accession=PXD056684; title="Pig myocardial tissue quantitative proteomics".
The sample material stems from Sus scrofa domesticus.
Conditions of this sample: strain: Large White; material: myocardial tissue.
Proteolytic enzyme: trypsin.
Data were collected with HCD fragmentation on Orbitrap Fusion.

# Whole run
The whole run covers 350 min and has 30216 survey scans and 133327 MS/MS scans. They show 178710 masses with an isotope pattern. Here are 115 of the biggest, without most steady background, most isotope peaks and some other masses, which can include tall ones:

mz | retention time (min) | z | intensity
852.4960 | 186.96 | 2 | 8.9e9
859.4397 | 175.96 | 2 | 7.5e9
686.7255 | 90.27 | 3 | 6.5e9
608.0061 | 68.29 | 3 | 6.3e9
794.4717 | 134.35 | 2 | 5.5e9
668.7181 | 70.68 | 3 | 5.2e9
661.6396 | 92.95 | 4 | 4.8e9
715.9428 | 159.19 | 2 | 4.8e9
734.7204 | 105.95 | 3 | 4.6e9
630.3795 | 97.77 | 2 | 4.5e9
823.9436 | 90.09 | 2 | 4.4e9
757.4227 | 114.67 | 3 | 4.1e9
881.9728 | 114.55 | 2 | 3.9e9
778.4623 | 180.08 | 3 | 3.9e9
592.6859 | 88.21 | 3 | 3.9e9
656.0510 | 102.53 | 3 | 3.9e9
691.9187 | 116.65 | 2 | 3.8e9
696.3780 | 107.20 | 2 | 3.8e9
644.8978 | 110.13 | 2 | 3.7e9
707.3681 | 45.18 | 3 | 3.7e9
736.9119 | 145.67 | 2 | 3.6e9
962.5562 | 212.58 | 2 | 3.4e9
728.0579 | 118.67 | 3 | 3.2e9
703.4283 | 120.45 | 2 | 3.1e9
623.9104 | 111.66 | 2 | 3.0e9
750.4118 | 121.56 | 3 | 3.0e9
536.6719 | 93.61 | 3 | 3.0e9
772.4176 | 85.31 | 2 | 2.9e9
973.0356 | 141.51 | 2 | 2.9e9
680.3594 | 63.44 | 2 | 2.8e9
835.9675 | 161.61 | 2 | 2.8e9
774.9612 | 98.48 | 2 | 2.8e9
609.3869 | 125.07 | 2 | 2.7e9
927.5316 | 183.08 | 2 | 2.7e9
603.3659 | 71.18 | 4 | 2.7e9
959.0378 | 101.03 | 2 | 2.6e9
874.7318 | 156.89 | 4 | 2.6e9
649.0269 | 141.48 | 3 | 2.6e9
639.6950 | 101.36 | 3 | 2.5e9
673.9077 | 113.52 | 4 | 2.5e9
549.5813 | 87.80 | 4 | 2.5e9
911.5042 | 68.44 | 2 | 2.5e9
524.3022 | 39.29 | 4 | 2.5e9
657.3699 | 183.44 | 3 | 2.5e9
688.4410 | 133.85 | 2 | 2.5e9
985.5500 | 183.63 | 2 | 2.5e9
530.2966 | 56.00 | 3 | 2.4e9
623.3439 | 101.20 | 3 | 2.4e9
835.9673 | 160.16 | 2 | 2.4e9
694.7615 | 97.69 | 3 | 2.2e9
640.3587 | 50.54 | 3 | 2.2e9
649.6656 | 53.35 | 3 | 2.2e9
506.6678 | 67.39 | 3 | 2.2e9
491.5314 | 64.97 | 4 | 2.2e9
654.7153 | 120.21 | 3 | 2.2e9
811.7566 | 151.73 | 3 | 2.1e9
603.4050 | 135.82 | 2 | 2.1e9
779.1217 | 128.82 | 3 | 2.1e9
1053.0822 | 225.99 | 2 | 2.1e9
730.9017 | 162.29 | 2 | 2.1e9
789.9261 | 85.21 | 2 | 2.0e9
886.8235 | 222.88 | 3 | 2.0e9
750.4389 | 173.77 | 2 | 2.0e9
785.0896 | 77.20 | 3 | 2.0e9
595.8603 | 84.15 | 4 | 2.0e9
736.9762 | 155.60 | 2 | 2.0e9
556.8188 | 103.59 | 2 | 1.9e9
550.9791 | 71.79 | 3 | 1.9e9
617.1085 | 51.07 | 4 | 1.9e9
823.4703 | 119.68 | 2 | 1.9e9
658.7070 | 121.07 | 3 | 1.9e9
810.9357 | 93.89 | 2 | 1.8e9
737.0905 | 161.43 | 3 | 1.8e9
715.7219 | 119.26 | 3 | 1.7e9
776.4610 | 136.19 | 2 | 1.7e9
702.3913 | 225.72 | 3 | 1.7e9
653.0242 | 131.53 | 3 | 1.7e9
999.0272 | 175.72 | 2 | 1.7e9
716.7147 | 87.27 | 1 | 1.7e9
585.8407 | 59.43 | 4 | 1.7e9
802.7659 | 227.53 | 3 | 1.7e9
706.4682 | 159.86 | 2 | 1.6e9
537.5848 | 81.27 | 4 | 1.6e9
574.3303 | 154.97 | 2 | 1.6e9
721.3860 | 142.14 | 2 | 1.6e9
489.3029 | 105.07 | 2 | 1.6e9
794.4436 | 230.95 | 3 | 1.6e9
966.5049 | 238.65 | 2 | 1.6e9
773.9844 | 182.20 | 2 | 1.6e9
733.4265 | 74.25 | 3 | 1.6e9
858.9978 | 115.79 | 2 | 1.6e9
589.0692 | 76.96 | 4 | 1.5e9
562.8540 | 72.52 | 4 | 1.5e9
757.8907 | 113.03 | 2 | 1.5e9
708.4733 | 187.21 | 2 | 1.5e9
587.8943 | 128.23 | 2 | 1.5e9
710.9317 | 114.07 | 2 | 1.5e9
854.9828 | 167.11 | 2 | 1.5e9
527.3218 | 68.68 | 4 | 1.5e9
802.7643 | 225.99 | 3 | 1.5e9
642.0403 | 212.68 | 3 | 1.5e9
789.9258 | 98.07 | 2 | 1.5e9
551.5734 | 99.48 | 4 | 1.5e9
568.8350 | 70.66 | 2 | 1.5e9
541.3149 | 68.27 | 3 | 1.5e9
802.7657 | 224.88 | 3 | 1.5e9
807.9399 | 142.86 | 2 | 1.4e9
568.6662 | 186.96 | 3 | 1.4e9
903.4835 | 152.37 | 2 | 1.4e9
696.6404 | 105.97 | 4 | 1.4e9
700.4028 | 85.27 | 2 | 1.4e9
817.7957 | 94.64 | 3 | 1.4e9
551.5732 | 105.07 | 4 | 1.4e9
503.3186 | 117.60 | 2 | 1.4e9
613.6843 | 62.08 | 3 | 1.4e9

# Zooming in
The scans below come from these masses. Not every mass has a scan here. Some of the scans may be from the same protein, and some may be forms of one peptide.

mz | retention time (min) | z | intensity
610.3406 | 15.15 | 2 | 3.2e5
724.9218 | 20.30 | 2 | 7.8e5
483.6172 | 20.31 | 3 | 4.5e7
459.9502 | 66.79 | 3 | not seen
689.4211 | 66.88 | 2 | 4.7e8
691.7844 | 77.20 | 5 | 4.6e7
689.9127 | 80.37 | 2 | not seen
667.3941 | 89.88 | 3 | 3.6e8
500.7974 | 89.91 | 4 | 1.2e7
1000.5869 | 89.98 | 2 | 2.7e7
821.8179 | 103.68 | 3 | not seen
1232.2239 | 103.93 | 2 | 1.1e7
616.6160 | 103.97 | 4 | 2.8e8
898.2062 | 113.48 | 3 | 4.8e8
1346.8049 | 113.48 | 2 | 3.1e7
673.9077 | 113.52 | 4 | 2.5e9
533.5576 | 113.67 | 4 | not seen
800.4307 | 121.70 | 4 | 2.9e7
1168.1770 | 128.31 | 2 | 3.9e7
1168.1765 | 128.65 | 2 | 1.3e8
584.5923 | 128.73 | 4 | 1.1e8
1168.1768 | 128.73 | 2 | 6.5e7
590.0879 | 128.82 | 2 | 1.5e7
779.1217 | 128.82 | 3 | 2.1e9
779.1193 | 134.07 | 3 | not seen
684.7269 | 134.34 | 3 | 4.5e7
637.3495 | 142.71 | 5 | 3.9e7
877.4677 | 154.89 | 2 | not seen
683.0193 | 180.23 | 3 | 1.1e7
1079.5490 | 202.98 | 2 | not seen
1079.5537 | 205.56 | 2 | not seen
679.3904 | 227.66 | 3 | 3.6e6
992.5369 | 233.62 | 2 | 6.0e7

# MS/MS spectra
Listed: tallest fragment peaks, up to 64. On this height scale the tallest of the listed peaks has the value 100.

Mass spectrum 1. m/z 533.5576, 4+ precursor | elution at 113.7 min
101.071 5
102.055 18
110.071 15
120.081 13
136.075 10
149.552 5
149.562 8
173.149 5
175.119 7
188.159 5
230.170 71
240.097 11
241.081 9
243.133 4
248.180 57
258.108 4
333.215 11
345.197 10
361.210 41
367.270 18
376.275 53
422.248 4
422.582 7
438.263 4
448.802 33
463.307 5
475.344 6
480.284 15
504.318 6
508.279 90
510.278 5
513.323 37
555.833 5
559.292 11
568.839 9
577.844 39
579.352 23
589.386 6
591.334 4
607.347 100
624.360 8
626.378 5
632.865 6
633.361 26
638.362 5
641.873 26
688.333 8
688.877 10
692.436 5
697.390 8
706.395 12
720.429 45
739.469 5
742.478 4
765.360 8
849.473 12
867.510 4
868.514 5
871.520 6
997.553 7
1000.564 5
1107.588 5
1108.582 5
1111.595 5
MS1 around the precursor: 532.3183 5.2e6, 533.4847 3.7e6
Interpretation: [+229.1629]-MFVLEQEEYK[+229.1629]K[+229.1629] - 0.99
Source protein: Myosin-7 (MYH7, P79293) (or a close relative)
Fragment annotation: 376.275 = y1, 367.270 = y2++, 448.802 = y3++, 513.323 = y4++, 577.844 = y5++, 641.873 = y6++, 706.395 = y7++, 361.210 = b1, 508.279 = b2, 607.347 = b3, 720.429 = b4, 849.473 = b5, 504.318 = y4-H2O++, 568.839 = y5-H2O++, 632.865 = y6-H2O++, 633.361 = y6-NH3++, 697.390 = y7-H2O++, 333.215 = a1, 480.284 = a2, 579.352 = a3, 692.436 = a4, 240.097 = EQ-H2O internal, 243.133 = LE internal, 258.108 = EQ internal, 101.071 = Imm-Q, 102.055 = Imm-E, 120.081 = Imm-F, 136.075 = Imm-Y, 230.170 = tag ion

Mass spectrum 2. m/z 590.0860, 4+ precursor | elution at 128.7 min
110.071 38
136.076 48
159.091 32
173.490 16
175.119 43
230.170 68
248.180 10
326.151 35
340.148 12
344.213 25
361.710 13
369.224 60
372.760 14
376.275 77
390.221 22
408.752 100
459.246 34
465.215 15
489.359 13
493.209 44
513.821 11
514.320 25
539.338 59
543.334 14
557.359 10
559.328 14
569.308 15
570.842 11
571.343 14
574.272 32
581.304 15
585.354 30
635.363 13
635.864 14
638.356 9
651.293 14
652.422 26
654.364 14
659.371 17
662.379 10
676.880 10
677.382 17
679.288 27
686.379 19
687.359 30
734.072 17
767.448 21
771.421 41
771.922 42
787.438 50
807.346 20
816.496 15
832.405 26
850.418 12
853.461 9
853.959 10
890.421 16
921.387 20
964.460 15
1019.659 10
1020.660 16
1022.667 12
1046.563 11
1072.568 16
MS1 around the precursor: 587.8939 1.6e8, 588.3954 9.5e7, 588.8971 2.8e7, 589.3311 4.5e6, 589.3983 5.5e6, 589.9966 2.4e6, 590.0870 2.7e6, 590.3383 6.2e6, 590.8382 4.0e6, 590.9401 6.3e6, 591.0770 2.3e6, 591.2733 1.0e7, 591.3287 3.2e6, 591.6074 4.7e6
Interpretation: [+229.1629]-NK[+229.1629]DPLNETVVDLYK[+229.1629] and a sodium ion in place of a proton (+21.982 Da), position not fixed by the fragments - 0.90
Source protein: Myosin-7 (MYH7, P79293)
Fragment annotation: 376.275 = y1, 539.338 = y2, 652.422 = y3, 767.448 = y4, 771.421 = y11++, 344.213 = b1, 816.496 = b3, 408.752 = b3++, 513.821 = b5++, 570.842 = b6++, 853.461 = b11++, 787.438 = b10-NH3++, 136.076 = Imm-Y, 230.170 = tag ion, 571.343 = b6++ 13C, 771.922 = y11++ 13C, 853.959 = b11++ 13C

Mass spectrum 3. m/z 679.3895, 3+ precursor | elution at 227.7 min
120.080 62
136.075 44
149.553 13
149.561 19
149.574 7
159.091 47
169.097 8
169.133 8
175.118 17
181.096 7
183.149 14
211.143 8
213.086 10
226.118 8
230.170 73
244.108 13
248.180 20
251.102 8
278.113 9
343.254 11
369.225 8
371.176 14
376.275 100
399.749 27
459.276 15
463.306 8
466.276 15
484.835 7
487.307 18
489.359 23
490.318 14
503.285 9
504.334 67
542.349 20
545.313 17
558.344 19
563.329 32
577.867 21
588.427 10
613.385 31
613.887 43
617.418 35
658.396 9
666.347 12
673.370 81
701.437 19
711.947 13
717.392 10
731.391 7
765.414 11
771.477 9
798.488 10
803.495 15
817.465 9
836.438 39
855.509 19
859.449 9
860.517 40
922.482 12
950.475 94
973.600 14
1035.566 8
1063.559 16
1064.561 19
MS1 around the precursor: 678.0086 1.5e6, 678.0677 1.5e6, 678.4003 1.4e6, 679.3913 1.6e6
Interpretation: [+229.1629]-AGTVDYNIIGWLQK[+229.1629] - 0.99
Source protein: Myosin-7 (MYH7, P79293)
Fragment annotation: 376.275 = y1, 504.334 = y2, 617.418 = y3, 803.495 = y4, 860.517 = y5, 973.600 = y6, 487.307 = y6++, 459.276 = b3, 558.344 = b4, 673.370 = b5, 836.438 = b6, 950.475 = b7, 1063.559 = b8, 922.482 = a7, 1035.566 = a8, 244.108 = GW internal, 278.113 = YN internal, 136.075 = Imm-Y, 159.091 = Imm-W, 230.170 = tag ion, 1064.561 = b8 13C

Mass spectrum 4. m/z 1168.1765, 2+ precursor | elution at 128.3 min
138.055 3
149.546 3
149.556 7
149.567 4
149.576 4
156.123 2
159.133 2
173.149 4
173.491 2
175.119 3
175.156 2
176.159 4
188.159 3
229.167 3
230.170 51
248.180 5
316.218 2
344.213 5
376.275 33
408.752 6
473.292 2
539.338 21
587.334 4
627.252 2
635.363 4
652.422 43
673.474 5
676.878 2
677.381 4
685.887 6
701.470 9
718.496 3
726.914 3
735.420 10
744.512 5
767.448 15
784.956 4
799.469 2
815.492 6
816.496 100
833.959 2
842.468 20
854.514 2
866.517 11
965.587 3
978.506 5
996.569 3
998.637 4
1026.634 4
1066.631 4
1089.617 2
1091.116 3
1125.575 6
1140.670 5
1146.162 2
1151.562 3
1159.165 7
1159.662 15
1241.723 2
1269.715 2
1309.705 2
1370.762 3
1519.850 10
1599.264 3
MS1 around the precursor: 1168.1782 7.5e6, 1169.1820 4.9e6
Relative to scan 2, the neutral mass is about 21.98 Da lighter. Shared peaks include that scan's b1, b3, y1, y2, y3 and y4. Shifted by that mass, divided by the ion's charge: scan 2's b11++ to 842.468.
Interpretation: [+229.1629]-NK[+229.1629]DPLNETVVDLYK[+229.1629] - 0.99
Source protein: Myosin-7 (MYH7, P79293)
Fragment annotation: 376.275 = y1, 539.338 = y2, 652.422 = y3, 767.448 = y4, 866.517 = y5, 965.587 = y6, 1066.631 = y7, 1519.850 = y11, 996.569 = y13++, 344.213 = b1, 701.470 = b2, 816.496 = b3, 1026.634 = b5, 1140.670 = b6, 1269.715 = b7, 635.363 = b7++, 1370.762 = b8, 685.887 = b8++, 735.420 = b9++, 784.956 = b10++, 842.468 = b11++, 799.469 = b3-NH3, 676.878 = b8-H2O++, 726.914 = b9-NH3++, 833.959 = b11-NH3++, 316.218 = a1, 673.474 = a2, 998.637 = a5, 1241.723 = a7, 1159.165 = parent-H2O++, 1159.662 = parent-NH3++, 473.292 = K[+229.1629]D internal, 230.170 = tag ion, 677.381 = b8-H2O++ 13C

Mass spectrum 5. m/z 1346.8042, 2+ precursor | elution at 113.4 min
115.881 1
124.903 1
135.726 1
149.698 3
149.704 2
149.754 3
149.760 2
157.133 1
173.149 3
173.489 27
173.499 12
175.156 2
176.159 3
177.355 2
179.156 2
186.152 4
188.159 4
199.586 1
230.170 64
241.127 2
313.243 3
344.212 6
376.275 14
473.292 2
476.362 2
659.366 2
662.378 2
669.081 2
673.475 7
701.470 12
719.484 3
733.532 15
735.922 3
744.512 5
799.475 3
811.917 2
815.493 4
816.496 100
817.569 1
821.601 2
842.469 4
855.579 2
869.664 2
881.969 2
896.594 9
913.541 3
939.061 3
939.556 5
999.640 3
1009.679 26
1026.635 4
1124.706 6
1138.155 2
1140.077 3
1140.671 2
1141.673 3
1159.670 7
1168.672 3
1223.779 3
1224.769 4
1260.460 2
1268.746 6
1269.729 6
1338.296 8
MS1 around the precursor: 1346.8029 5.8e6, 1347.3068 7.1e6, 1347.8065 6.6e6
Against scan 4, this peptide measures about 357.26 Da heavier. Recurring here: scan 4's b1, b2, b3, b5, b6, b7, b11++ and y1. Moved by the same mass: that scan's y2 to 896.594 (y3 here), y3 to 1009.679 (y4 here), y4 to 1124.706 (y5 here), y5 to 1223.779 (y6 here).
Interpretation: [+229.1629]-NK[+229.1629]DPLNETVVDLYK[+229.1629]K[+229.1629] - 0.99
Source protein: Myosin-7 (MYH7, P79293)
Fragment annotation: 376.275 = y1, 733.532 = y2, 896.594 = y3, 1009.679 = y4, 1124.706 = y5, 1223.779 = y6, 939.061 = y12++, 344.212 = b1, 701.470 = b2, 816.496 = b3, 913.541 = b4, 1026.635 = b5, 1140.671 = b6, 1269.729 = b7, 842.469 = b11++, 799.475 = b3-NH3, 673.475 = a2, 1338.296 = parent-NH3++, 473.292 = K[+229.1629]D internal, 230.170 = tag ion, 939.556 = y12++ 13C, 1141.673 = b6 13C

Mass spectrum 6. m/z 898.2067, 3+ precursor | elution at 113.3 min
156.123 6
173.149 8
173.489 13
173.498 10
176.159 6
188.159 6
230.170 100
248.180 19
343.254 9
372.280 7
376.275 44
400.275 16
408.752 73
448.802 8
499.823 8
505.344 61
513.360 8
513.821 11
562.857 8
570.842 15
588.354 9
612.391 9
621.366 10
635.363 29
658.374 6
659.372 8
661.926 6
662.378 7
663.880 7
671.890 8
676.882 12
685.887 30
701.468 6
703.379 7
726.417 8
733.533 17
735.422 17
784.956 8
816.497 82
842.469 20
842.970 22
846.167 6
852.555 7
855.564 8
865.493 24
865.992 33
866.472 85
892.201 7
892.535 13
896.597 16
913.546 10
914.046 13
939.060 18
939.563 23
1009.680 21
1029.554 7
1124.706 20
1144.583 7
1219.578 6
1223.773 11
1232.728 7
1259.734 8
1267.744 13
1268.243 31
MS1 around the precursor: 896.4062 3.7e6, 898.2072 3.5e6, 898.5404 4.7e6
The same neutral mass as scan 5, in a different charge state and at about the same time. Shared peaks include that scan's b11++, y1, y2, y3, y4, y5, y6 and y12++.
Interpretation: [+229.1629]-NK[+229.1629]DPLNETVVDLYK[+229.1629]K[+229.1629] - 0.99
Source protein: Myosin-7 (MYH7, P79293)
Fragment annotation: 376.275 = y1, 733.533 = y2, 896.597 = y3, 448.802 = y3++, 1009.680 = y4, 505.344 = y4++, 1124.706 = y5, 562.857 = y5++, 1223.773 = y6, 612.391 = y6++, 661.926 = y7++, 939.060 = y12++, 701.468 = b2, 816.497 = b3, 408.752 = b3++, 913.546 = b4, 513.821 = b5++, 570.842 = b6++, 635.363 = b7++, 685.887 = b8++, 735.422 = b9++, 784.956 = b10++, 842.469 = b11++, 676.882 = b8-H2O++, 726.417 = b9-H2O++, 892.201 = parent-H2O+++, 892.535 = parent-NH3+++, 230.170 = tag ion, 842.970 = b11++ 13C, 939.563 = y12++ 13C

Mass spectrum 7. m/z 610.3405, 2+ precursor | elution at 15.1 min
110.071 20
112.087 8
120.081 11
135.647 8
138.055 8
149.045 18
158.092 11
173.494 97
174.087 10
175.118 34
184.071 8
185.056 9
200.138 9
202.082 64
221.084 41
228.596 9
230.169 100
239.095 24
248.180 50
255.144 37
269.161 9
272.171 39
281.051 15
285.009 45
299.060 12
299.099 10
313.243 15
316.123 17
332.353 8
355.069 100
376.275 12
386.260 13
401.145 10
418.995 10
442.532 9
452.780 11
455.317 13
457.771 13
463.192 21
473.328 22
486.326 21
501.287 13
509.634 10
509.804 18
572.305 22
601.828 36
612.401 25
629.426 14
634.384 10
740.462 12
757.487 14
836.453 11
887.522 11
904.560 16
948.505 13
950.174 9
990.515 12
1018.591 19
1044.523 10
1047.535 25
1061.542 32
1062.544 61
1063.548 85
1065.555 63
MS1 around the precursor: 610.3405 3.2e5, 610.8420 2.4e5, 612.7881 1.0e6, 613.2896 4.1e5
Interpretation: SNNFQK[+229.1629]PR - 0.99
Source protein: Myosin-7 (MYH7, P79293)
Fragment annotation: 175.118 = y1, 272.171 = y2, 629.426 = y3, 757.487 = y4, 904.560 = y5, 452.780 = y5++, 1018.591 = y6, 509.804 = y6++, 202.082 = b2, 316.123 = b3, 463.192 = b4, 948.505 = b6, 158.092 = y1-NH3, 255.144 = y2-NH3, 612.401 = y3-NH3, 740.462 = y4-NH3, 887.522 = y5-NH3, 501.287 = y6-NH3++, 184.071 = b2-H2O, 185.056 = b2-NH3, 299.099 = b3-NH3, 174.087 = a2, 601.828 = parent-NH3++, 112.087 = Imm-R-NH3, 120.081 = Imm-F, 230.169 = tag ion

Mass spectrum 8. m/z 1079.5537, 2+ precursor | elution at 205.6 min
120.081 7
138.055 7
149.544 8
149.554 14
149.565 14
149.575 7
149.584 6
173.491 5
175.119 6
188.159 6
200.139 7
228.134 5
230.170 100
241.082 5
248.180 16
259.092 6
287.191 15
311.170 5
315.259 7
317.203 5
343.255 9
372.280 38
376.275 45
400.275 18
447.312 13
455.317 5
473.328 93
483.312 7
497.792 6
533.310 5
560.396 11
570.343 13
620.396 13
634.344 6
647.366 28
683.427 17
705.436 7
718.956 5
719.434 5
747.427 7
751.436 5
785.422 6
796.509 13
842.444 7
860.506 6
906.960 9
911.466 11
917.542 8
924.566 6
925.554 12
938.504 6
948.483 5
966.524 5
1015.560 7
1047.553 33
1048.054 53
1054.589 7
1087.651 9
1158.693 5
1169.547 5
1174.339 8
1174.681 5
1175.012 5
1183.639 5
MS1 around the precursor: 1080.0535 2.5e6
Interpretation: [+229.1629]-GIM[+15.9949]SILEEEC[+57.0215]MFPK[+229.1629] - 0.99
Source protein: Myosin-7 (MYH7, P79293)
Fragment annotation: 376.275 = y1, 473.328 = y2, 620.396 = y3, 751.436 = y4, 911.466 = y5, 1169.547 = y7, 287.191 = b1, 400.275 = b2, 634.344 = b4, 747.427 = b5, 860.506 = b6, 455.317 = y2-H2O, 483.312 = b3-CH4SO, 570.343 = b4-CH4SO, 683.427 = b5-CH4SO, 796.509 = b6-CH4SO, 925.554 = b7-CH4SO, 1054.589 = b8-CH4SO, 1183.639 = b9-CH4SO, 372.280 = a2, 719.434 = a5, 1047.553 = parent-CH4SO++, 120.081 = Imm-F, 230.170 = tag ion, 1048.054 = parent-CH4SO++ 13C

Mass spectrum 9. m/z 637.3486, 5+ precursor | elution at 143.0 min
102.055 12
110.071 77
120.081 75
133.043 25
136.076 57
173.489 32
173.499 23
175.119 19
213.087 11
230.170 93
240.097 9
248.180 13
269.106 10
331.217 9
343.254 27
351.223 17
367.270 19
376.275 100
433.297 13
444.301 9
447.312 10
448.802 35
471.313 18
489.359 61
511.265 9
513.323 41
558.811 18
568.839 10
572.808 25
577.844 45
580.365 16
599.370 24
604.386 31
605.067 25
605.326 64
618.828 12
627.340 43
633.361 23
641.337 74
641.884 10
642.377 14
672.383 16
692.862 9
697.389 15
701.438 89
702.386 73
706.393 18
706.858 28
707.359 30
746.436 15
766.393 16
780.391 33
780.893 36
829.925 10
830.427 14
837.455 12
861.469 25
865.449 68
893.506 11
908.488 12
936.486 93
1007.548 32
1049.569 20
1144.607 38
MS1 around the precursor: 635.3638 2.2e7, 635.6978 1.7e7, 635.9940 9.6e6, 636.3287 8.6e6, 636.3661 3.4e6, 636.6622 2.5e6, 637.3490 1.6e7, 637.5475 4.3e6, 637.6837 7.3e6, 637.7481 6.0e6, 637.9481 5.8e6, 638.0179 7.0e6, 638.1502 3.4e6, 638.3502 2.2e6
Against scan 1, the neutral mass is about 1051.51 Da heavier. The peaks in common include that scan's y1, y2++, y3++, y4++, y5++ and y7++.
Interpretation: [+229.1629]-LQQFFNHHMFVLEQEEYK[+229.1629]K[+229.1629] - 0.99
Source protein: Myosin-7 (MYH7, P79293) (or a close relative)
Fragment annotation: 376.275 = y1, 367.270 = y2++, 448.802 = y3++, 513.323 = y4++, 577.844 = y5++, 706.393 = y7++, 343.254 = b1, 471.313 = b2, 599.370 = b3, 746.436 = b4, 893.506 = b5, 1007.548 = b6, 1144.607 = b7, 572.808 = b7++, 641.337 = b8++, 706.858 = b9++, 780.391 = b10++, 829.925 = b11++, 936.486 = b18+++, 568.839 = y5-H2O++, 633.361 = y6-NH3++, 697.389 = y7-H2O++, 269.106 = HM internal, 102.055 = Imm-E, 110.071 = Imm-H, 120.081 = Imm-F, 136.076 = Imm-Y, 230.170 = tag ion, 707.359 = b9++ 13C, 780.893 = b10++ 13C, 830.427 = b11++ 13C

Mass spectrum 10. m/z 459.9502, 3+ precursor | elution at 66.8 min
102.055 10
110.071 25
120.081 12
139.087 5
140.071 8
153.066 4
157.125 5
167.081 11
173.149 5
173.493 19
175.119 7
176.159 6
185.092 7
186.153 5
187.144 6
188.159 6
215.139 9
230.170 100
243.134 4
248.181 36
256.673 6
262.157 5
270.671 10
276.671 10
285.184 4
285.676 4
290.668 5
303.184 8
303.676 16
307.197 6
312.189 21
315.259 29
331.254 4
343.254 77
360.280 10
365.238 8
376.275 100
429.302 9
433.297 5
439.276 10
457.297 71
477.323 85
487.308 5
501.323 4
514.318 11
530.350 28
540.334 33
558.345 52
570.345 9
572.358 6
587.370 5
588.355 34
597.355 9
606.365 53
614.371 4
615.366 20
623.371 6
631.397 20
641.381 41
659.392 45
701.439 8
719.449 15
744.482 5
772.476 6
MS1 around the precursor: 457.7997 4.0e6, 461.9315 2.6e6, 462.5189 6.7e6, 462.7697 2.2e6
Interpretation: [+229.1629]-INTTLETK[+229.1629] - 0.99
Source protein: Myosin-7 (MYH7, P79293)
Fragment annotation: 376.275 = y1, 477.323 = y2, 606.365 = y3, 719.449 = y4, 343.254 = b1, 457.297 = b2, 558.345 = b3, 659.392 = b4, 772.476 = b5, 588.355 = y3-H2O, 701.439 = y4-H2O, 540.334 = b3-H2O, 641.381 = b4-H2O, 315.259 = a1, 429.302 = a2, 530.350 = a3, 631.397 = a4, 744.482 = a5, 187.144 = TL-CO internal, 215.139 = TL internal, 243.134 = LE internal, 102.055 = Imm-E, 230.170 = tag ion

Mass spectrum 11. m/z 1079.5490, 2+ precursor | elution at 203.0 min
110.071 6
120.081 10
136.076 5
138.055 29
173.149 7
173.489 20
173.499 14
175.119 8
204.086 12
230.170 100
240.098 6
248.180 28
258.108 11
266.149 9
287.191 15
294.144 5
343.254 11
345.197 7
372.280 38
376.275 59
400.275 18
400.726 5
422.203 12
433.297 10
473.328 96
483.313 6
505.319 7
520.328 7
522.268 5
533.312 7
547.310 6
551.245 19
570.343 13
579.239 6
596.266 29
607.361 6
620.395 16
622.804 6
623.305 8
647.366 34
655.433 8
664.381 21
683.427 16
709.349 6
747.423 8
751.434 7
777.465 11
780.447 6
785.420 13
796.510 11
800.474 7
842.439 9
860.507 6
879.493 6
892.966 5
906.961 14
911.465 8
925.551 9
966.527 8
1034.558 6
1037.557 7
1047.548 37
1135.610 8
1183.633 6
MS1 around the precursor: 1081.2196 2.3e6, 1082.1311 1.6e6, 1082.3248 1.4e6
Same precursor as scan 8, but 3 min earlier. The peaks in common include that scan's b2, b5, b6, y1, y2, y3, y4 and y5.
Interpretation: [+229.1629]-GIM[+15.9949]SILEEEC[+57.0215]MFPK[+229.1629] - 0.99
Source protein: Myosin-7 (MYH7, P79293)
Fragment annotation: 376.275 = y1, 473.328 = y2, 620.395 = y3, 751.434 = y4, 911.465 = y5, 287.191 = b1, 400.275 = b2, 547.310 = b3, 747.423 = b5, 860.507 = b6, 483.313 = b3-CH4SO, 570.343 = b4-CH4SO, 683.427 = b5-CH4SO, 796.510 = b6-CH4SO, 925.551 = b7-CH4SO, 1183.633 = b9-CH4SO, 372.280 = a2, 1047.548 = parent-CH4SO++, 120.081 = Imm-F, 230.170 = tag ion

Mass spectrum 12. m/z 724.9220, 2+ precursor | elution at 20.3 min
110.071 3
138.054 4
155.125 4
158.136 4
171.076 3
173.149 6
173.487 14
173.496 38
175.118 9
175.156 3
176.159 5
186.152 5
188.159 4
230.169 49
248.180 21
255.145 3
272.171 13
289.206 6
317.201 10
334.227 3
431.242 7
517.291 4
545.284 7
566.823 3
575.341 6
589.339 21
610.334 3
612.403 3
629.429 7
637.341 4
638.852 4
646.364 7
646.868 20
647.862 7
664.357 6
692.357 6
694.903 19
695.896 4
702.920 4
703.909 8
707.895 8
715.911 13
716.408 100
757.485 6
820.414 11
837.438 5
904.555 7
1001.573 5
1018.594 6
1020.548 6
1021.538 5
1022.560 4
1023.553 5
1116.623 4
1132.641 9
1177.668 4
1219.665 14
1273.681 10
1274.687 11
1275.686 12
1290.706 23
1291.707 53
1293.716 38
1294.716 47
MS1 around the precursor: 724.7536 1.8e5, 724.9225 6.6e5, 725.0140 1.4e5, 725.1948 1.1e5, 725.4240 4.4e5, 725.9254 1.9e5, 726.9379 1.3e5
Against scan 7, the neutral mass is about 229.16 Da heavier. Shared peaks include scan 7's y1, y2, y3, y4, y5 and y6. Moved by the same mass: scan 7's b2 to 431.242, b3 to 545.284, b4 to 692.357, b6 to 1177.668.
Interpretation: [+229.1629]-SNNFQK[+229.1629]PR - 0.99
Source protein: Myosin-7 (MYH7, P79293)
Fragment annotation: 175.118 = y1, 272.171 = y2, 629.429 = y3, 757.485 = y4, 904.555 = y5, 1018.594 = y6, 1132.641 = y7, 566.823 = y7++, 317.201 = b1, 431.242 = b2, 545.284 = b3, 692.357 = b4, 820.414 = b5, 1177.668 = b6, 589.339 = b6++, 255.145 = y2-NH3, 612.403 = y3-NH3, 1001.573 = y6-NH3, 289.206 = a1, 517.291 = a3, 664.357 = a4, 715.911 = parent-H2O++, 716.408 = parent-NH3++, 230.169 = tag ion

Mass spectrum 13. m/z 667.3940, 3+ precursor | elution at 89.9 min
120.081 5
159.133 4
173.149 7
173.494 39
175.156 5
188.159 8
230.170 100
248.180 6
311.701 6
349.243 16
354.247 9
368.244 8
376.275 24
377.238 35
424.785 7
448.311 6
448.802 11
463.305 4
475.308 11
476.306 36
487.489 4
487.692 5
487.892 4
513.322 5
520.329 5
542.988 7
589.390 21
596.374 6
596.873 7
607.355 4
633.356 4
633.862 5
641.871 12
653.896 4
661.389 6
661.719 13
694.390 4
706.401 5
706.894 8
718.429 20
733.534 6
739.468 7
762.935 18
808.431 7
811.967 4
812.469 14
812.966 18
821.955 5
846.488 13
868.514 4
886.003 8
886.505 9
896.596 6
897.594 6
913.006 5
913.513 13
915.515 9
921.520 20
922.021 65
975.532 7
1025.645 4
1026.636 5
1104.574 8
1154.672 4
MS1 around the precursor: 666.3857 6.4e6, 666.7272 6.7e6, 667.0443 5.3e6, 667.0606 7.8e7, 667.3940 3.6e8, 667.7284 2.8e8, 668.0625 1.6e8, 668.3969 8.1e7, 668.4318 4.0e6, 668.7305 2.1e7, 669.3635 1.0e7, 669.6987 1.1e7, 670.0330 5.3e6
Relative to scan 1, this peptide measures about 131.04 Da lighter. Shared peaks include that scan's y1, y3++, y4++, y6++ and y7++. Shifted by that mass: that scan's b2 to 377.238 (b1 here), b3 to 476.306 (b2 here), b4 to 589.390 (b3 here), b5 to 718.429 (b4 here).
Interpretation: [+229.1629]-FVLEQEEYK[+229.1629]K[+229.1629] - 0.99
Source protein: Myosin-7 (MYH7, P79293) (or a close relative)
Fragment annotation: 376.275 = y1, 733.534 = y2, 896.596 = y3, 448.802 = y3++, 1025.645 = y4, 513.322 = y4++, 1154.672 = y5, 641.871 = y6++, 706.401 = y7++, 762.935 = y8++, 812.469 = y9++, 377.238 = b1, 476.306 = b2, 589.390 = b3, 718.429 = b4, 846.488 = b5, 975.532 = b6, 1104.574 = b7, 633.356 = y6-NH3++, 349.243 = a1, 448.311 = a2, 661.389 = parent-H2O+++, 661.719 = parent-NH3+++, 120.081 = Imm-F, 230.170 = tag ion, 633.862 = y6-NH3++ 13C, 812.966 = y9++ 13C, 897.594 = y3 13C

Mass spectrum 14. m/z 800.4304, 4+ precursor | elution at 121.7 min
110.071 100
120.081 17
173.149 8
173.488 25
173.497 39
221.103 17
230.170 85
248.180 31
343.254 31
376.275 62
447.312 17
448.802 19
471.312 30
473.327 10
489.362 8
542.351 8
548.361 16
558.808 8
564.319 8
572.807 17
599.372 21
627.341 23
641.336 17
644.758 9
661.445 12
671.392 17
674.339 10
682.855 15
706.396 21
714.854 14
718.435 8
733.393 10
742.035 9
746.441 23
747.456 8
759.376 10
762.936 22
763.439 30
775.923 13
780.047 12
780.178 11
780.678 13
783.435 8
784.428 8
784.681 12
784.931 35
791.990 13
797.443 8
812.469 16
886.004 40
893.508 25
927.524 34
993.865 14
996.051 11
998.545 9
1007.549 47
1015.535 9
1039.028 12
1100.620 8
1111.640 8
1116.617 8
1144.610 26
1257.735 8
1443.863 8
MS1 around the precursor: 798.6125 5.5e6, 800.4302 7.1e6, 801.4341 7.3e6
Against scan 9, this peptide measures about 15.99 Da heavier. Shared peaks include that scan's b5, b6, b7, b7++, b8++, y1, y3++ and y7++. Moved by the same mass, divided by the ion's charge: that scan's b9++ to 714.854.
Interpretation: [+229.1629]-LQQFFNHHM[+15.9949]FVLEQEEYK[+229.1629]K[+229.1629] - 0.99
Source protein: Myosin-7 (MYH7, P79293) (or a close relative)
Fragment annotation: 376.275 = y1, 448.802 = y3++, 706.396 = y7++, 762.936 = y8++, 812.469 = y9++, 886.004 = y10++, 682.855 = y17++++, 343.254 = b1, 471.312 = b2, 599.372 = b3, 746.441 = b4, 893.508 = b5, 1007.549 = b6, 1144.610 = b7, 572.807 = b7++, 641.336 = b8++, 714.854 = b9++, 1116.617 = a7, 784.428 = parent-CH4SO++++, 110.071 = Imm-H, 120.081 = Imm-F, 230.170 = tag ion, 763.439 = y8++ 13C, 784.681 = parent-CH4SO++++ 13C, 784.931 = parent-CH4SO++++ 13C2

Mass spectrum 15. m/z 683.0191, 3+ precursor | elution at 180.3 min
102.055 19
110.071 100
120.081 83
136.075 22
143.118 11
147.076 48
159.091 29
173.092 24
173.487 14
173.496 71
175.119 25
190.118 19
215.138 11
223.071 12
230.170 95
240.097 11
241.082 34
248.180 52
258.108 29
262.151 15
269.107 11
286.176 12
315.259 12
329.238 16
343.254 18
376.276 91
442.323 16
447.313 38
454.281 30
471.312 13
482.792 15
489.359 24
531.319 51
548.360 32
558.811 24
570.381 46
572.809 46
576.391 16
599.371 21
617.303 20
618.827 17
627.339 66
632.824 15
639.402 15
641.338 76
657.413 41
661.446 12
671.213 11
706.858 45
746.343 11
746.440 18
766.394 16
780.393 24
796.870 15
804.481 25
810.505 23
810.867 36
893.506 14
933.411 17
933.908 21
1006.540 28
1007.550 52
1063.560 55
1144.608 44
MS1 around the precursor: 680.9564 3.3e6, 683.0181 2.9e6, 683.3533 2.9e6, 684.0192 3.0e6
Relative to scan 9, the neutral mass is about 1135.67 Da lighter. Shared peaks include scan 9's b4, b5, b6, b7, b7++, b8++, b9++ and b10++.
Interpretation: [+229.1629]-LQQFFNHHMFVLEQ - 0.99
Source protein: Myosin-7 (MYH7, P79293) (or a close relative)
Fragment annotation: 147.076 = y1, 343.254 = b1, 471.312 = b2, 599.371 = b3, 746.440 = b4, 893.506 = b5, 1007.550 = b6, 1144.608 = b7, 572.809 = b7++, 641.338 = b8++, 706.858 = b9++, 780.393 = b10++, 258.108 = y2-H2O, 454.281 = b2-NH3, 632.824 = b8-NH3++, 315.259 = a1, 102.055 = Imm-E, 110.071 = Imm-H, 120.081 = Imm-F, 230.170 = tag ion

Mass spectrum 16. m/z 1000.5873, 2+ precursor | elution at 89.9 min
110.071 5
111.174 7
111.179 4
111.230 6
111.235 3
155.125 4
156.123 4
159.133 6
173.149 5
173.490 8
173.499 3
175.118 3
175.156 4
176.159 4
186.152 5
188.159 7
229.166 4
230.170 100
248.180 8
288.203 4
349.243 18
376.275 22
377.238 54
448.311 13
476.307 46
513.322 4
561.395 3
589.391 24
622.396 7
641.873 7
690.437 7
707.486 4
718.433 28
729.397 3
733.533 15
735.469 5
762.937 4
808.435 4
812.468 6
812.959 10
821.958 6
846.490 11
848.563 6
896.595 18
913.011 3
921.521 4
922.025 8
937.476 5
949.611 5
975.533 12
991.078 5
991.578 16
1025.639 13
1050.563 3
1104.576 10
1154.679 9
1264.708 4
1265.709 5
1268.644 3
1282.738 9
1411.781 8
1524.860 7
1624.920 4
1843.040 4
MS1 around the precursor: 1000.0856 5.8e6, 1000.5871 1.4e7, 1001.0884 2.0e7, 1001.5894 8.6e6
The same neutral mass as scan 13, in a different charge state and at about the same time. Recurring here: that scan's y1, y2, y3, y4, y5, y6++, y8++ and y9++.
Interpretation: [+229.1629]-FVLEQEEYK[+229.1629]K[+229.1629] - 0.99
Source protein: Myosin-7 (MYH7, P79293) (or a close relative)
Fragment annotation: 376.275 = y1, 733.533 = y2, 896.595 = y3, 1025.639 = y4, 1154.679 = y5, 1282.738 = y6, 641.873 = y6++, 1411.781 = y7, 1524.860 = y8, 762.937 = y8++, 812.468 = y9++, 377.238 = b1, 476.307 = b2, 589.391 = b3, 718.433 = b4, 846.490 = b5, 975.533 = b6, 1104.576 = b7, 812.959 = b9++, 1265.709 = y6-NH3, 349.243 = a1, 448.311 = a2, 561.395 = a3, 690.437 = a4, 991.578 = parent-H2O++, 230.170 = tag ion

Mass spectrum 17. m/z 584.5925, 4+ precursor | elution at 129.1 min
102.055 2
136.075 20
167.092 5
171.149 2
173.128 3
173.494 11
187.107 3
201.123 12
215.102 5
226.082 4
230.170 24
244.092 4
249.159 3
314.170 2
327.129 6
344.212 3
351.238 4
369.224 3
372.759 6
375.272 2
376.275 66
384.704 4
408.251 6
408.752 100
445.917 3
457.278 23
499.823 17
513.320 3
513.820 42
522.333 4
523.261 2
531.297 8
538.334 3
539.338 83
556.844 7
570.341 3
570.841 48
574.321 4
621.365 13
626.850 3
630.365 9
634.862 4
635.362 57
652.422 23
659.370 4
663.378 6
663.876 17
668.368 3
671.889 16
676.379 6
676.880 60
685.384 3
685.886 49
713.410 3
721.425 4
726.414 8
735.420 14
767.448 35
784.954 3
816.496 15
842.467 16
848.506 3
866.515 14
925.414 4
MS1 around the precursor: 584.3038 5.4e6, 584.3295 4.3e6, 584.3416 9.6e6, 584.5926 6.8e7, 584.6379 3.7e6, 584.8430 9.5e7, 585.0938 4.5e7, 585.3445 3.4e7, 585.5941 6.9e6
Same neutral mass as scan 4, at another charge. Recurring here: scan 4's b9++, b10++, b11++, y1, y2, y3, y4 and y5.
Interpretation: [+229.1629]-NK[+229.1629]DPLNETVVDLYK[+229.1629] - 0.99
Source protein: Myosin-7 (MYH7, P79293)
Fragment annotation: 376.275 = y1, 539.338 = y2, 652.422 = y3, 767.448 = y4, 866.515 = y5, 344.212 = b1, 351.238 = b2++, 816.496 = b3, 408.752 = b3++, 457.278 = b4++, 513.820 = b5++, 570.841 = b6++, 635.362 = b7++, 685.886 = b8++, 735.420 = b9++, 784.954 = b10++, 842.467 = b11++, 848.506 = y5-H2O, 626.850 = b7-NH3++, 676.880 = b8-H2O++, 726.414 = b9-H2O++, 173.128 = TV-CO internal, 187.107 = VD-CO internal, 201.123 = TV internal, 215.102 = VD internal, 226.082 = NE-H2O internal, 244.092 = NE internal, 314.170 = VVD internal, 570.341 = K[+229.1629]DP internal, 102.055 = Imm-E, 136.075 = Imm-Y, 230.170 = tag ion

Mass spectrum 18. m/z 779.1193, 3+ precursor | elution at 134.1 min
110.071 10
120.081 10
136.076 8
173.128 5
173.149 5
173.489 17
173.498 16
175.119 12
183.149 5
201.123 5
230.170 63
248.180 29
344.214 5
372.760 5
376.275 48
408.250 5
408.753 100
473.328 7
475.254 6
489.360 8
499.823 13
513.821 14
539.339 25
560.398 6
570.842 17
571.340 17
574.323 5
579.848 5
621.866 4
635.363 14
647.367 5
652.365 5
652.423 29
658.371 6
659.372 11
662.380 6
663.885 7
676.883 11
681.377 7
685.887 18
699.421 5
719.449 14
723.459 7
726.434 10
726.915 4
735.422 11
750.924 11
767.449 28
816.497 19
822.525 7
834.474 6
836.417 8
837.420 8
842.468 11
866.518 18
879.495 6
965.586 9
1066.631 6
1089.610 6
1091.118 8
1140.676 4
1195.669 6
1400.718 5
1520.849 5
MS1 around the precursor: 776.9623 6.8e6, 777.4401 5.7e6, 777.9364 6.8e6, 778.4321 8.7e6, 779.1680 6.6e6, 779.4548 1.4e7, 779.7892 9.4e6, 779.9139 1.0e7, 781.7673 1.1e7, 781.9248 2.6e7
The same neutral mass as scan 4, in a different charge state, but 6 min later. Recurring here: that scan's b11++, y1, y2, y3, y4, y5, y6 and y7.
Interpretation: [+229.1629]-NK[+229.1629]DPLNETVVDLYK[+229.1629] - 0.99
Source protein: Myosin-7 (MYH7, P79293)
Fragment annotation: 376.275 = y1, 539.339 = y2, 652.423 = y3, 767.449 = y4, 866.518 = y5, 965.586 = y6, 1066.631 = y7, 1195.669 = y8, 344.214 = b1, 816.497 = b3, 408.753 = b3++, 513.821 = b5++, 1140.676 = b6, 570.842 = b6++, 635.363 = b7++, 685.887 = b8++, 735.422 = b9++, 842.468 = b11++, 676.883 = b8-H2O++, 726.915 = b9-NH3++, 173.128 = TV-CO internal, 201.123 = TV internal, 136.076 = Imm-Y, 230.170 = tag ion, 571.340 = b6++ 13C
Probably mixed in: [+229.1629]-MNVFDTELK[+229.1629], 2+, precursor 777.93. Ions: 475.254 = b2, 489.360 = y2, 574.323 = b3, 719.449 = y4, 834.474 = y5, 836.417 = b5

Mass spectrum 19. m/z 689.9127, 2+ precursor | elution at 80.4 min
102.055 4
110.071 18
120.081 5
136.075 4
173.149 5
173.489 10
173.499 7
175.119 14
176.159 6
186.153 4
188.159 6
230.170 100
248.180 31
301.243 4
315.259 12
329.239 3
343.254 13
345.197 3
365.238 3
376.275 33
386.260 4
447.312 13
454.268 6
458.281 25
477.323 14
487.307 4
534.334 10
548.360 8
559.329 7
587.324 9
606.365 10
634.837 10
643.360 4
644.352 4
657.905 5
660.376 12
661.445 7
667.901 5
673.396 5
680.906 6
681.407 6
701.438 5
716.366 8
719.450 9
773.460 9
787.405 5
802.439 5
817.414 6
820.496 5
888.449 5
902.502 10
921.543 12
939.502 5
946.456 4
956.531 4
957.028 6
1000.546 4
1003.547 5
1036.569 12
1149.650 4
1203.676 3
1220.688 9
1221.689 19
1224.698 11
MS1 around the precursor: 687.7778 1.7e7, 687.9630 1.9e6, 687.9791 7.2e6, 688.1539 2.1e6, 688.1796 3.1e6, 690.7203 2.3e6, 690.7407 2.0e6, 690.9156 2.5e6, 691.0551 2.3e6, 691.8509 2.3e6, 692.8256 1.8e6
Compared with scan 10, the neutral mass is about 0.98 Da heavier. Shared peaks include that scan's b1, y1, y2, y3 and y4. Shifted by that mass: that scan's b2 to 458.281, b3 to 559.329, b4 to 660.376, b5 to 773.460.
Interpretation: [+229.1629]-IN[+0.9840]TTLETK[+229.1629] - 0.99
Source protein: Myosin-7 (MYH7, P79293)
Fragment annotation: 376.275 = y1, 477.323 = y2, 606.365 = y3, 719.450 = y4, 820.496 = y5, 921.543 = y6, 1036.569 = y7, 343.254 = b1, 458.281 = b2, 559.329 = b3, 660.376 = b4, 773.460 = b5, 902.502 = b6, 1003.547 = b7, 701.438 = y4-H2O, 315.259 = a1, 680.906 = parent-H2O++, 102.055 = Imm-E, 230.170 = tag ion, 681.407 = parent-H2O++ 13C

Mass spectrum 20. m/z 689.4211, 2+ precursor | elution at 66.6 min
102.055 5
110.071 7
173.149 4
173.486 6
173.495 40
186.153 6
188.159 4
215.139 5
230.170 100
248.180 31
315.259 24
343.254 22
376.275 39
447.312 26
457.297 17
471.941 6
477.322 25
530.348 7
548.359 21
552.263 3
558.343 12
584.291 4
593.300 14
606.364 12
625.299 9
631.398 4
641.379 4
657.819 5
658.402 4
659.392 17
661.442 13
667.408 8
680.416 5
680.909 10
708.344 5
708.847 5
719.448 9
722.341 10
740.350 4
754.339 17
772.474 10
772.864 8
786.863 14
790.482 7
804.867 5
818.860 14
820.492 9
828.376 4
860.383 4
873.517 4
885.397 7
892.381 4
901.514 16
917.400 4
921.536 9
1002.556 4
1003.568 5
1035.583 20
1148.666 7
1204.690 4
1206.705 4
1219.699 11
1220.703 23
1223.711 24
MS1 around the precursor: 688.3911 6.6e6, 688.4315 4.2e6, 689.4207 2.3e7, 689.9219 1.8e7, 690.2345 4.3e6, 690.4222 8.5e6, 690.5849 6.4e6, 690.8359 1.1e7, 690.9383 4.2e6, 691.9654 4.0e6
The same neutral mass as scan 10, in a different charge state and at about the same time. The peaks in common include scan 10's b2, b3, b4, b5, y1, y2, y3 and y4.
Interpretation: [+229.1629]-INTTLETK[+229.1629] - 0.99
Source protein: Myosin-7 (MYH7, P79293)
Fragment annotation: 376.275 = y1, 477.322 = y2, 606.364 = y3, 719.448 = y4, 820.492 = y5, 921.536 = y6, 1035.583 = y7, 343.254 = b1, 457.297 = b2, 558.343 = b3, 659.392 = b4, 772.474 = b5, 901.514 = b6, 1002.556 = b7, 641.379 = b4-H2O, 315.259 = a1, 530.348 = a3, 631.398 = a4, 873.517 = a6, 680.416 = parent-H2O++, 680.909 = parent-NH3++, 102.055 = Imm-E, 230.170 = tag ion

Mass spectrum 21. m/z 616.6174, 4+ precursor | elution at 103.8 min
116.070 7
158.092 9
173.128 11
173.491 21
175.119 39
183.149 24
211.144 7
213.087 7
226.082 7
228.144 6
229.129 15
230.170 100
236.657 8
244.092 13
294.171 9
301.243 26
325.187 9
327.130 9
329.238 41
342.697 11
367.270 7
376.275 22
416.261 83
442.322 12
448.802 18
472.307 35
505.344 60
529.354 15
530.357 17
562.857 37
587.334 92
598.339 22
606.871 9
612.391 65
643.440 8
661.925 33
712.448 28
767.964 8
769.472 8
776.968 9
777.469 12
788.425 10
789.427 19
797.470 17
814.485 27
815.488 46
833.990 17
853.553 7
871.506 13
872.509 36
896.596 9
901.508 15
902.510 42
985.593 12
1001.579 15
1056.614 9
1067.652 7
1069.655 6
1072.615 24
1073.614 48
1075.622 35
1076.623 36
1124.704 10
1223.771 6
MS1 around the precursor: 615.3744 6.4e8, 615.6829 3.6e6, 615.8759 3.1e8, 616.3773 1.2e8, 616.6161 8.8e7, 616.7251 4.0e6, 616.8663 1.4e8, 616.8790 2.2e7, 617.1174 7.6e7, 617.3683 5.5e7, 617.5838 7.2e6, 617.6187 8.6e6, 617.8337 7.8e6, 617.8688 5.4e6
Against scan 5, this peptide measures about 229.15 Da lighter. Shared peaks include that scan's y1, y3, y5 and y6. Shifted by that mass: that scan's b2 to 472.307, b3 to 587.334, b5 to 797.470.
Interpretation: NK[+229.1629]DPLNETVVDLYK[+229.1629]K[+229.1629] - 0.99
Source protein: Myosin-7 (MYH7, P79293)
Fragment annotation: 376.275 = y1, 367.270 = y2++, 896.596 = y3, 448.802 = y3++, 505.344 = y4++, 1124.704 = y5, 562.857 = y5++, 1223.771 = y6, 612.391 = y6++, 661.925 = y7++, 712.448 = y8++, 776.968 = y9++, 833.990 = y10++, 472.307 = b2, 236.657 = b2++, 587.334 = b3, 294.171 = b3++, 342.697 = b4++, 797.470 = b5, 767.964 = y9-H2O++, 228.144 = b2-NH3++, 769.472 = a5, 325.187 = PLN internal, 230.170 = tag ion, 777.469 = y9++ 13C

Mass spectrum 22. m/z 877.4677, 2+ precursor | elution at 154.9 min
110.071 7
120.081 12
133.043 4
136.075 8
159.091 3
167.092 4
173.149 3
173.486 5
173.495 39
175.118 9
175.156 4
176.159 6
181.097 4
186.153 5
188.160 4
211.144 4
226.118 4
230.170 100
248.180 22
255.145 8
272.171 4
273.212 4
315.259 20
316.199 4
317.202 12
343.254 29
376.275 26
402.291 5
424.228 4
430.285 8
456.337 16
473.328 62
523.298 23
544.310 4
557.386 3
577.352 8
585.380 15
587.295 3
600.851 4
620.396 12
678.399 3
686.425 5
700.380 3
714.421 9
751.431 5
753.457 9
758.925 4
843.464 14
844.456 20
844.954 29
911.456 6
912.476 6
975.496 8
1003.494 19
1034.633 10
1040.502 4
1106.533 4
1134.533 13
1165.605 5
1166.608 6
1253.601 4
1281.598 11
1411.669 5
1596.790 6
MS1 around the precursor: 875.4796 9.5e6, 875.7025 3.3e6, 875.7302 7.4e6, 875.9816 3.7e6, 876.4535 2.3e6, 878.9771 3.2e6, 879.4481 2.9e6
Compared with scan 11, this peptide measures about 404.16 Da lighter. Shared peaks include that scan's y1, y2, y3 and y4. Shifted by that mass: that scan's b5 to 343.254 (b1 here), b6 to 456.337 (b2 here).
Interpretation: [+229.1629]-ILEEEC[+57.0215]MFPK[+229.1629] - 0.99
Source protein: Myosin-7 (MYH7, P79293) (or a close relative)
Fragment annotation: 376.275 = y1, 473.328 = y2, 620.396 = y3, 751.431 = y4, 1040.502 = y6, 1411.669 = y9, 343.254 = b1, 456.337 = b2, 585.380 = b3, 714.421 = b4, 843.464 = b5, 1003.494 = b6, 1134.533 = b7, 1281.598 = b8, 315.259 = a1, 557.386 = a3, 686.425 = a4, 975.496 = a6, 1106.533 = a7, 1253.601 = a8, 120.081 = Imm-F, 133.043 = Imm-C(cam), 230.170 = tag ion

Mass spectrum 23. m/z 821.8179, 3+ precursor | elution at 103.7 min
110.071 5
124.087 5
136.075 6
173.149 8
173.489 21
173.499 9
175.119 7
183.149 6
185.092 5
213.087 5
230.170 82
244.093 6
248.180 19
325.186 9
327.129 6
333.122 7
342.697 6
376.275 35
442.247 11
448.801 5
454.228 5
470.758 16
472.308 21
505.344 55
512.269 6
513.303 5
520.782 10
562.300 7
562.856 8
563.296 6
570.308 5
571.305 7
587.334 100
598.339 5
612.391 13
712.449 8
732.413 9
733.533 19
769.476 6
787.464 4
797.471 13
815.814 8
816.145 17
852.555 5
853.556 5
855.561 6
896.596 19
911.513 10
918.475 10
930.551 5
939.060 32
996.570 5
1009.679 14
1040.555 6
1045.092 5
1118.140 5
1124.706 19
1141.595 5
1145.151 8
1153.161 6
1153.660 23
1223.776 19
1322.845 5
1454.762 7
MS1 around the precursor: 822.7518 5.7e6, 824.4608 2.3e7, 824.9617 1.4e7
The same neutral mass as scan 21, at another charge and at about the same time. Shared peaks include that scan's y3, y3++, y4++, y5, y5++, y6, y6++ and y8++.
Interpretation: NK[+229.1629]DPLNETVVDLYK[+229.1629]K[+229.1629] - 0.99
Source protein: Myosin-7 (MYH7, P79293)
Fragment annotation: 376.275 = y1, 733.533 = y2, 896.596 = y3, 448.801 = y3++, 1009.679 = y4, 505.344 = y4++, 1124.706 = y5, 562.856 = y5++, 1223.776 = y6, 612.391 = y6++, 1322.845 = y7, 712.449 = y8++, 939.060 = y12++, 996.570 = y13++, 472.308 = b2, 587.334 = b3, 342.697 = b4++, 797.471 = b5, 911.513 = b6, 1040.555 = b7, 520.782 = b7++, 1141.595 = b8, 571.305 = b8++, 1454.762 = b11, 930.551 = y12-NH3++, 570.308 = b3-NH3, 512.269 = b7-NH3++, 562.300 = b8-H2O++, 769.476 = a5, 815.814 = parent-H2O+++, 816.145 = parent-NH3+++, 185.092 = DP-CO internal, 213.087 = DP internal, 244.093 = NE internal, 325.186 = PLN internal, 454.228 = PLNE internal, 136.075 = Imm-Y, 230.170 = tag ion

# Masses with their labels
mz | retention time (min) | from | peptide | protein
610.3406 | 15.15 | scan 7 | SNNFQK[+229.1629]PR | MYH7
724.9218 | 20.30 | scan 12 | [+229.1629]-SNNFQK[+229.1629]PR | MYH7
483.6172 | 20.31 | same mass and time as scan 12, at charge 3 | [+229.1629]-SNNFQK[+229.1629]PR | MYH7
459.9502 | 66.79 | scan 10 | [+229.1629]-INTTLETK[+229.1629] | MYH7
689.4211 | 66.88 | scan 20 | [+229.1629]-INTTLETK[+229.1629] | MYH7
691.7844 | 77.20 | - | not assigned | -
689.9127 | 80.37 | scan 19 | [+229.1629]-IN[+0.9840]TTLETK[+229.1629] | MYH7
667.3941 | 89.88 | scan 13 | [+229.1629]-FVLEQEEYK[+229.1629]K[+229.1629] | MYH7 (or a close relative)
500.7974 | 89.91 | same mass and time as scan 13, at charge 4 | [+229.1629]-FVLEQEEYK[+229.1629]K[+229.1629] | MYH7 (or a close relative)
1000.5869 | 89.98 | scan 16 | [+229.1629]-FVLEQEEYK[+229.1629]K[+229.1629] | MYH7 (or a close relative)
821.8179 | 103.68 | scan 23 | NK[+229.1629]DPLNETVVDLYK[+229.1629]K[+229.1629] | MYH7
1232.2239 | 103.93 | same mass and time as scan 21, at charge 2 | NK[+229.1629]DPLNETVVDLYK[+229.1629]K[+229.1629] | MYH7
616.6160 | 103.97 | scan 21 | NK[+229.1629]DPLNETVVDLYK[+229.1629]K[+229.1629] | MYH7
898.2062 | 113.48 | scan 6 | [+229.1629]-NK[+229.1629]DPLNETVVDLYK[+229.1629]K[+229.1629] | MYH7
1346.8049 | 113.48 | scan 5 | [+229.1629]-NK[+229.1629]DPLNETVVDLYK[+229.1629]K[+229.1629] | MYH7
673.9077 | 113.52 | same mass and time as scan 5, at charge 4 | [+229.1629]-NK[+229.1629]DPLNETVVDLYK[+229.1629]K[+229.1629] | MYH7
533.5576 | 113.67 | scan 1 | [+229.1629]-MFVLEQEEYK[+229.1629]K[+229.1629] | MYH7 (or a close relative)
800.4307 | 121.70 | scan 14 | [+229.1629]-LQQFFNHHM[+15.9949]FVLEQEEYK[+229.1629]K[+229.1629] | MYH7 (or a close relative)
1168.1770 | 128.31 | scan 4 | [+229.1629]-NK[+229.1629]DPLNETVVDLYK[+229.1629] | MYH7
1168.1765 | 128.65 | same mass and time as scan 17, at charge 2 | [+229.1629]-NK[+229.1629]DPLNETVVDLYK[+229.1629] | MYH7
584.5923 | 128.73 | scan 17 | [+229.1629]-NK[+229.1629]DPLNETVVDLYK[+229.1629] | MYH7
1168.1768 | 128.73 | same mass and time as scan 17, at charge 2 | [+229.1629]-NK[+229.1629]DPLNETVVDLYK[+229.1629] | MYH7
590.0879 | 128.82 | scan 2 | [+229.1629]-NK[+229.1629]DPLNETVVDLYK[+229.1629], carrying a sodium ion in place of a proton (+21.982 Da) at an undetermined site | MYH7
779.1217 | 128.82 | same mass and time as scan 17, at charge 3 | [+229.1629]-NK[+229.1629]DPLNETVVDLYK[+229.1629] | MYH7
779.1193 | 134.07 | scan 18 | [+229.1629]-NK[+229.1629]DPLNETVVDLYK[+229.1629] | MYH7
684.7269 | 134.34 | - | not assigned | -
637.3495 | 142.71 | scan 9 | [+229.1629]-LQQFFNHHMFVLEQEEYK[+229.1629]K[+229.1629] | MYH7 (or a close relative)
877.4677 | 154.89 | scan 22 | [+229.1629]-ILEEEC[+57.0215]MFPK[+229.1629] | MYH7 (or a close relative)
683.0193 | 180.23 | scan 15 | [+229.1629]-LQQFFNHHMFVLEQ | MYH7 (or a close relative)
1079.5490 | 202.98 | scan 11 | [+229.1629]-GIM[+15.9949]SILEEEC[+57.0215]MFPK[+229.1629] | MYH7
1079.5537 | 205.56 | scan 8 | [+229.1629]-GIM[+15.9949]SILEEEC[+57.0215]MFPK[+229.1629] | MYH7
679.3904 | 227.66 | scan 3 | [+229.1629]-AGTVDYNIIGWLQK[+229.1629] | MYH7
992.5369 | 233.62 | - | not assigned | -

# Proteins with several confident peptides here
- Scans 1, 2, 3, 4, 5, 6, 7, 8, 9, 10, 11, 12, 13, 14, 15, 16, 17, 18, 19, 20, 21, 22 and 23: 11 peptides of Myosin-7 (MYH7, P79293). These scans cover residues 443-450, 485-503, 529-542, 560-567 and 583-611 of its 1935 residues. 5 of the peptides could also come from a close relative.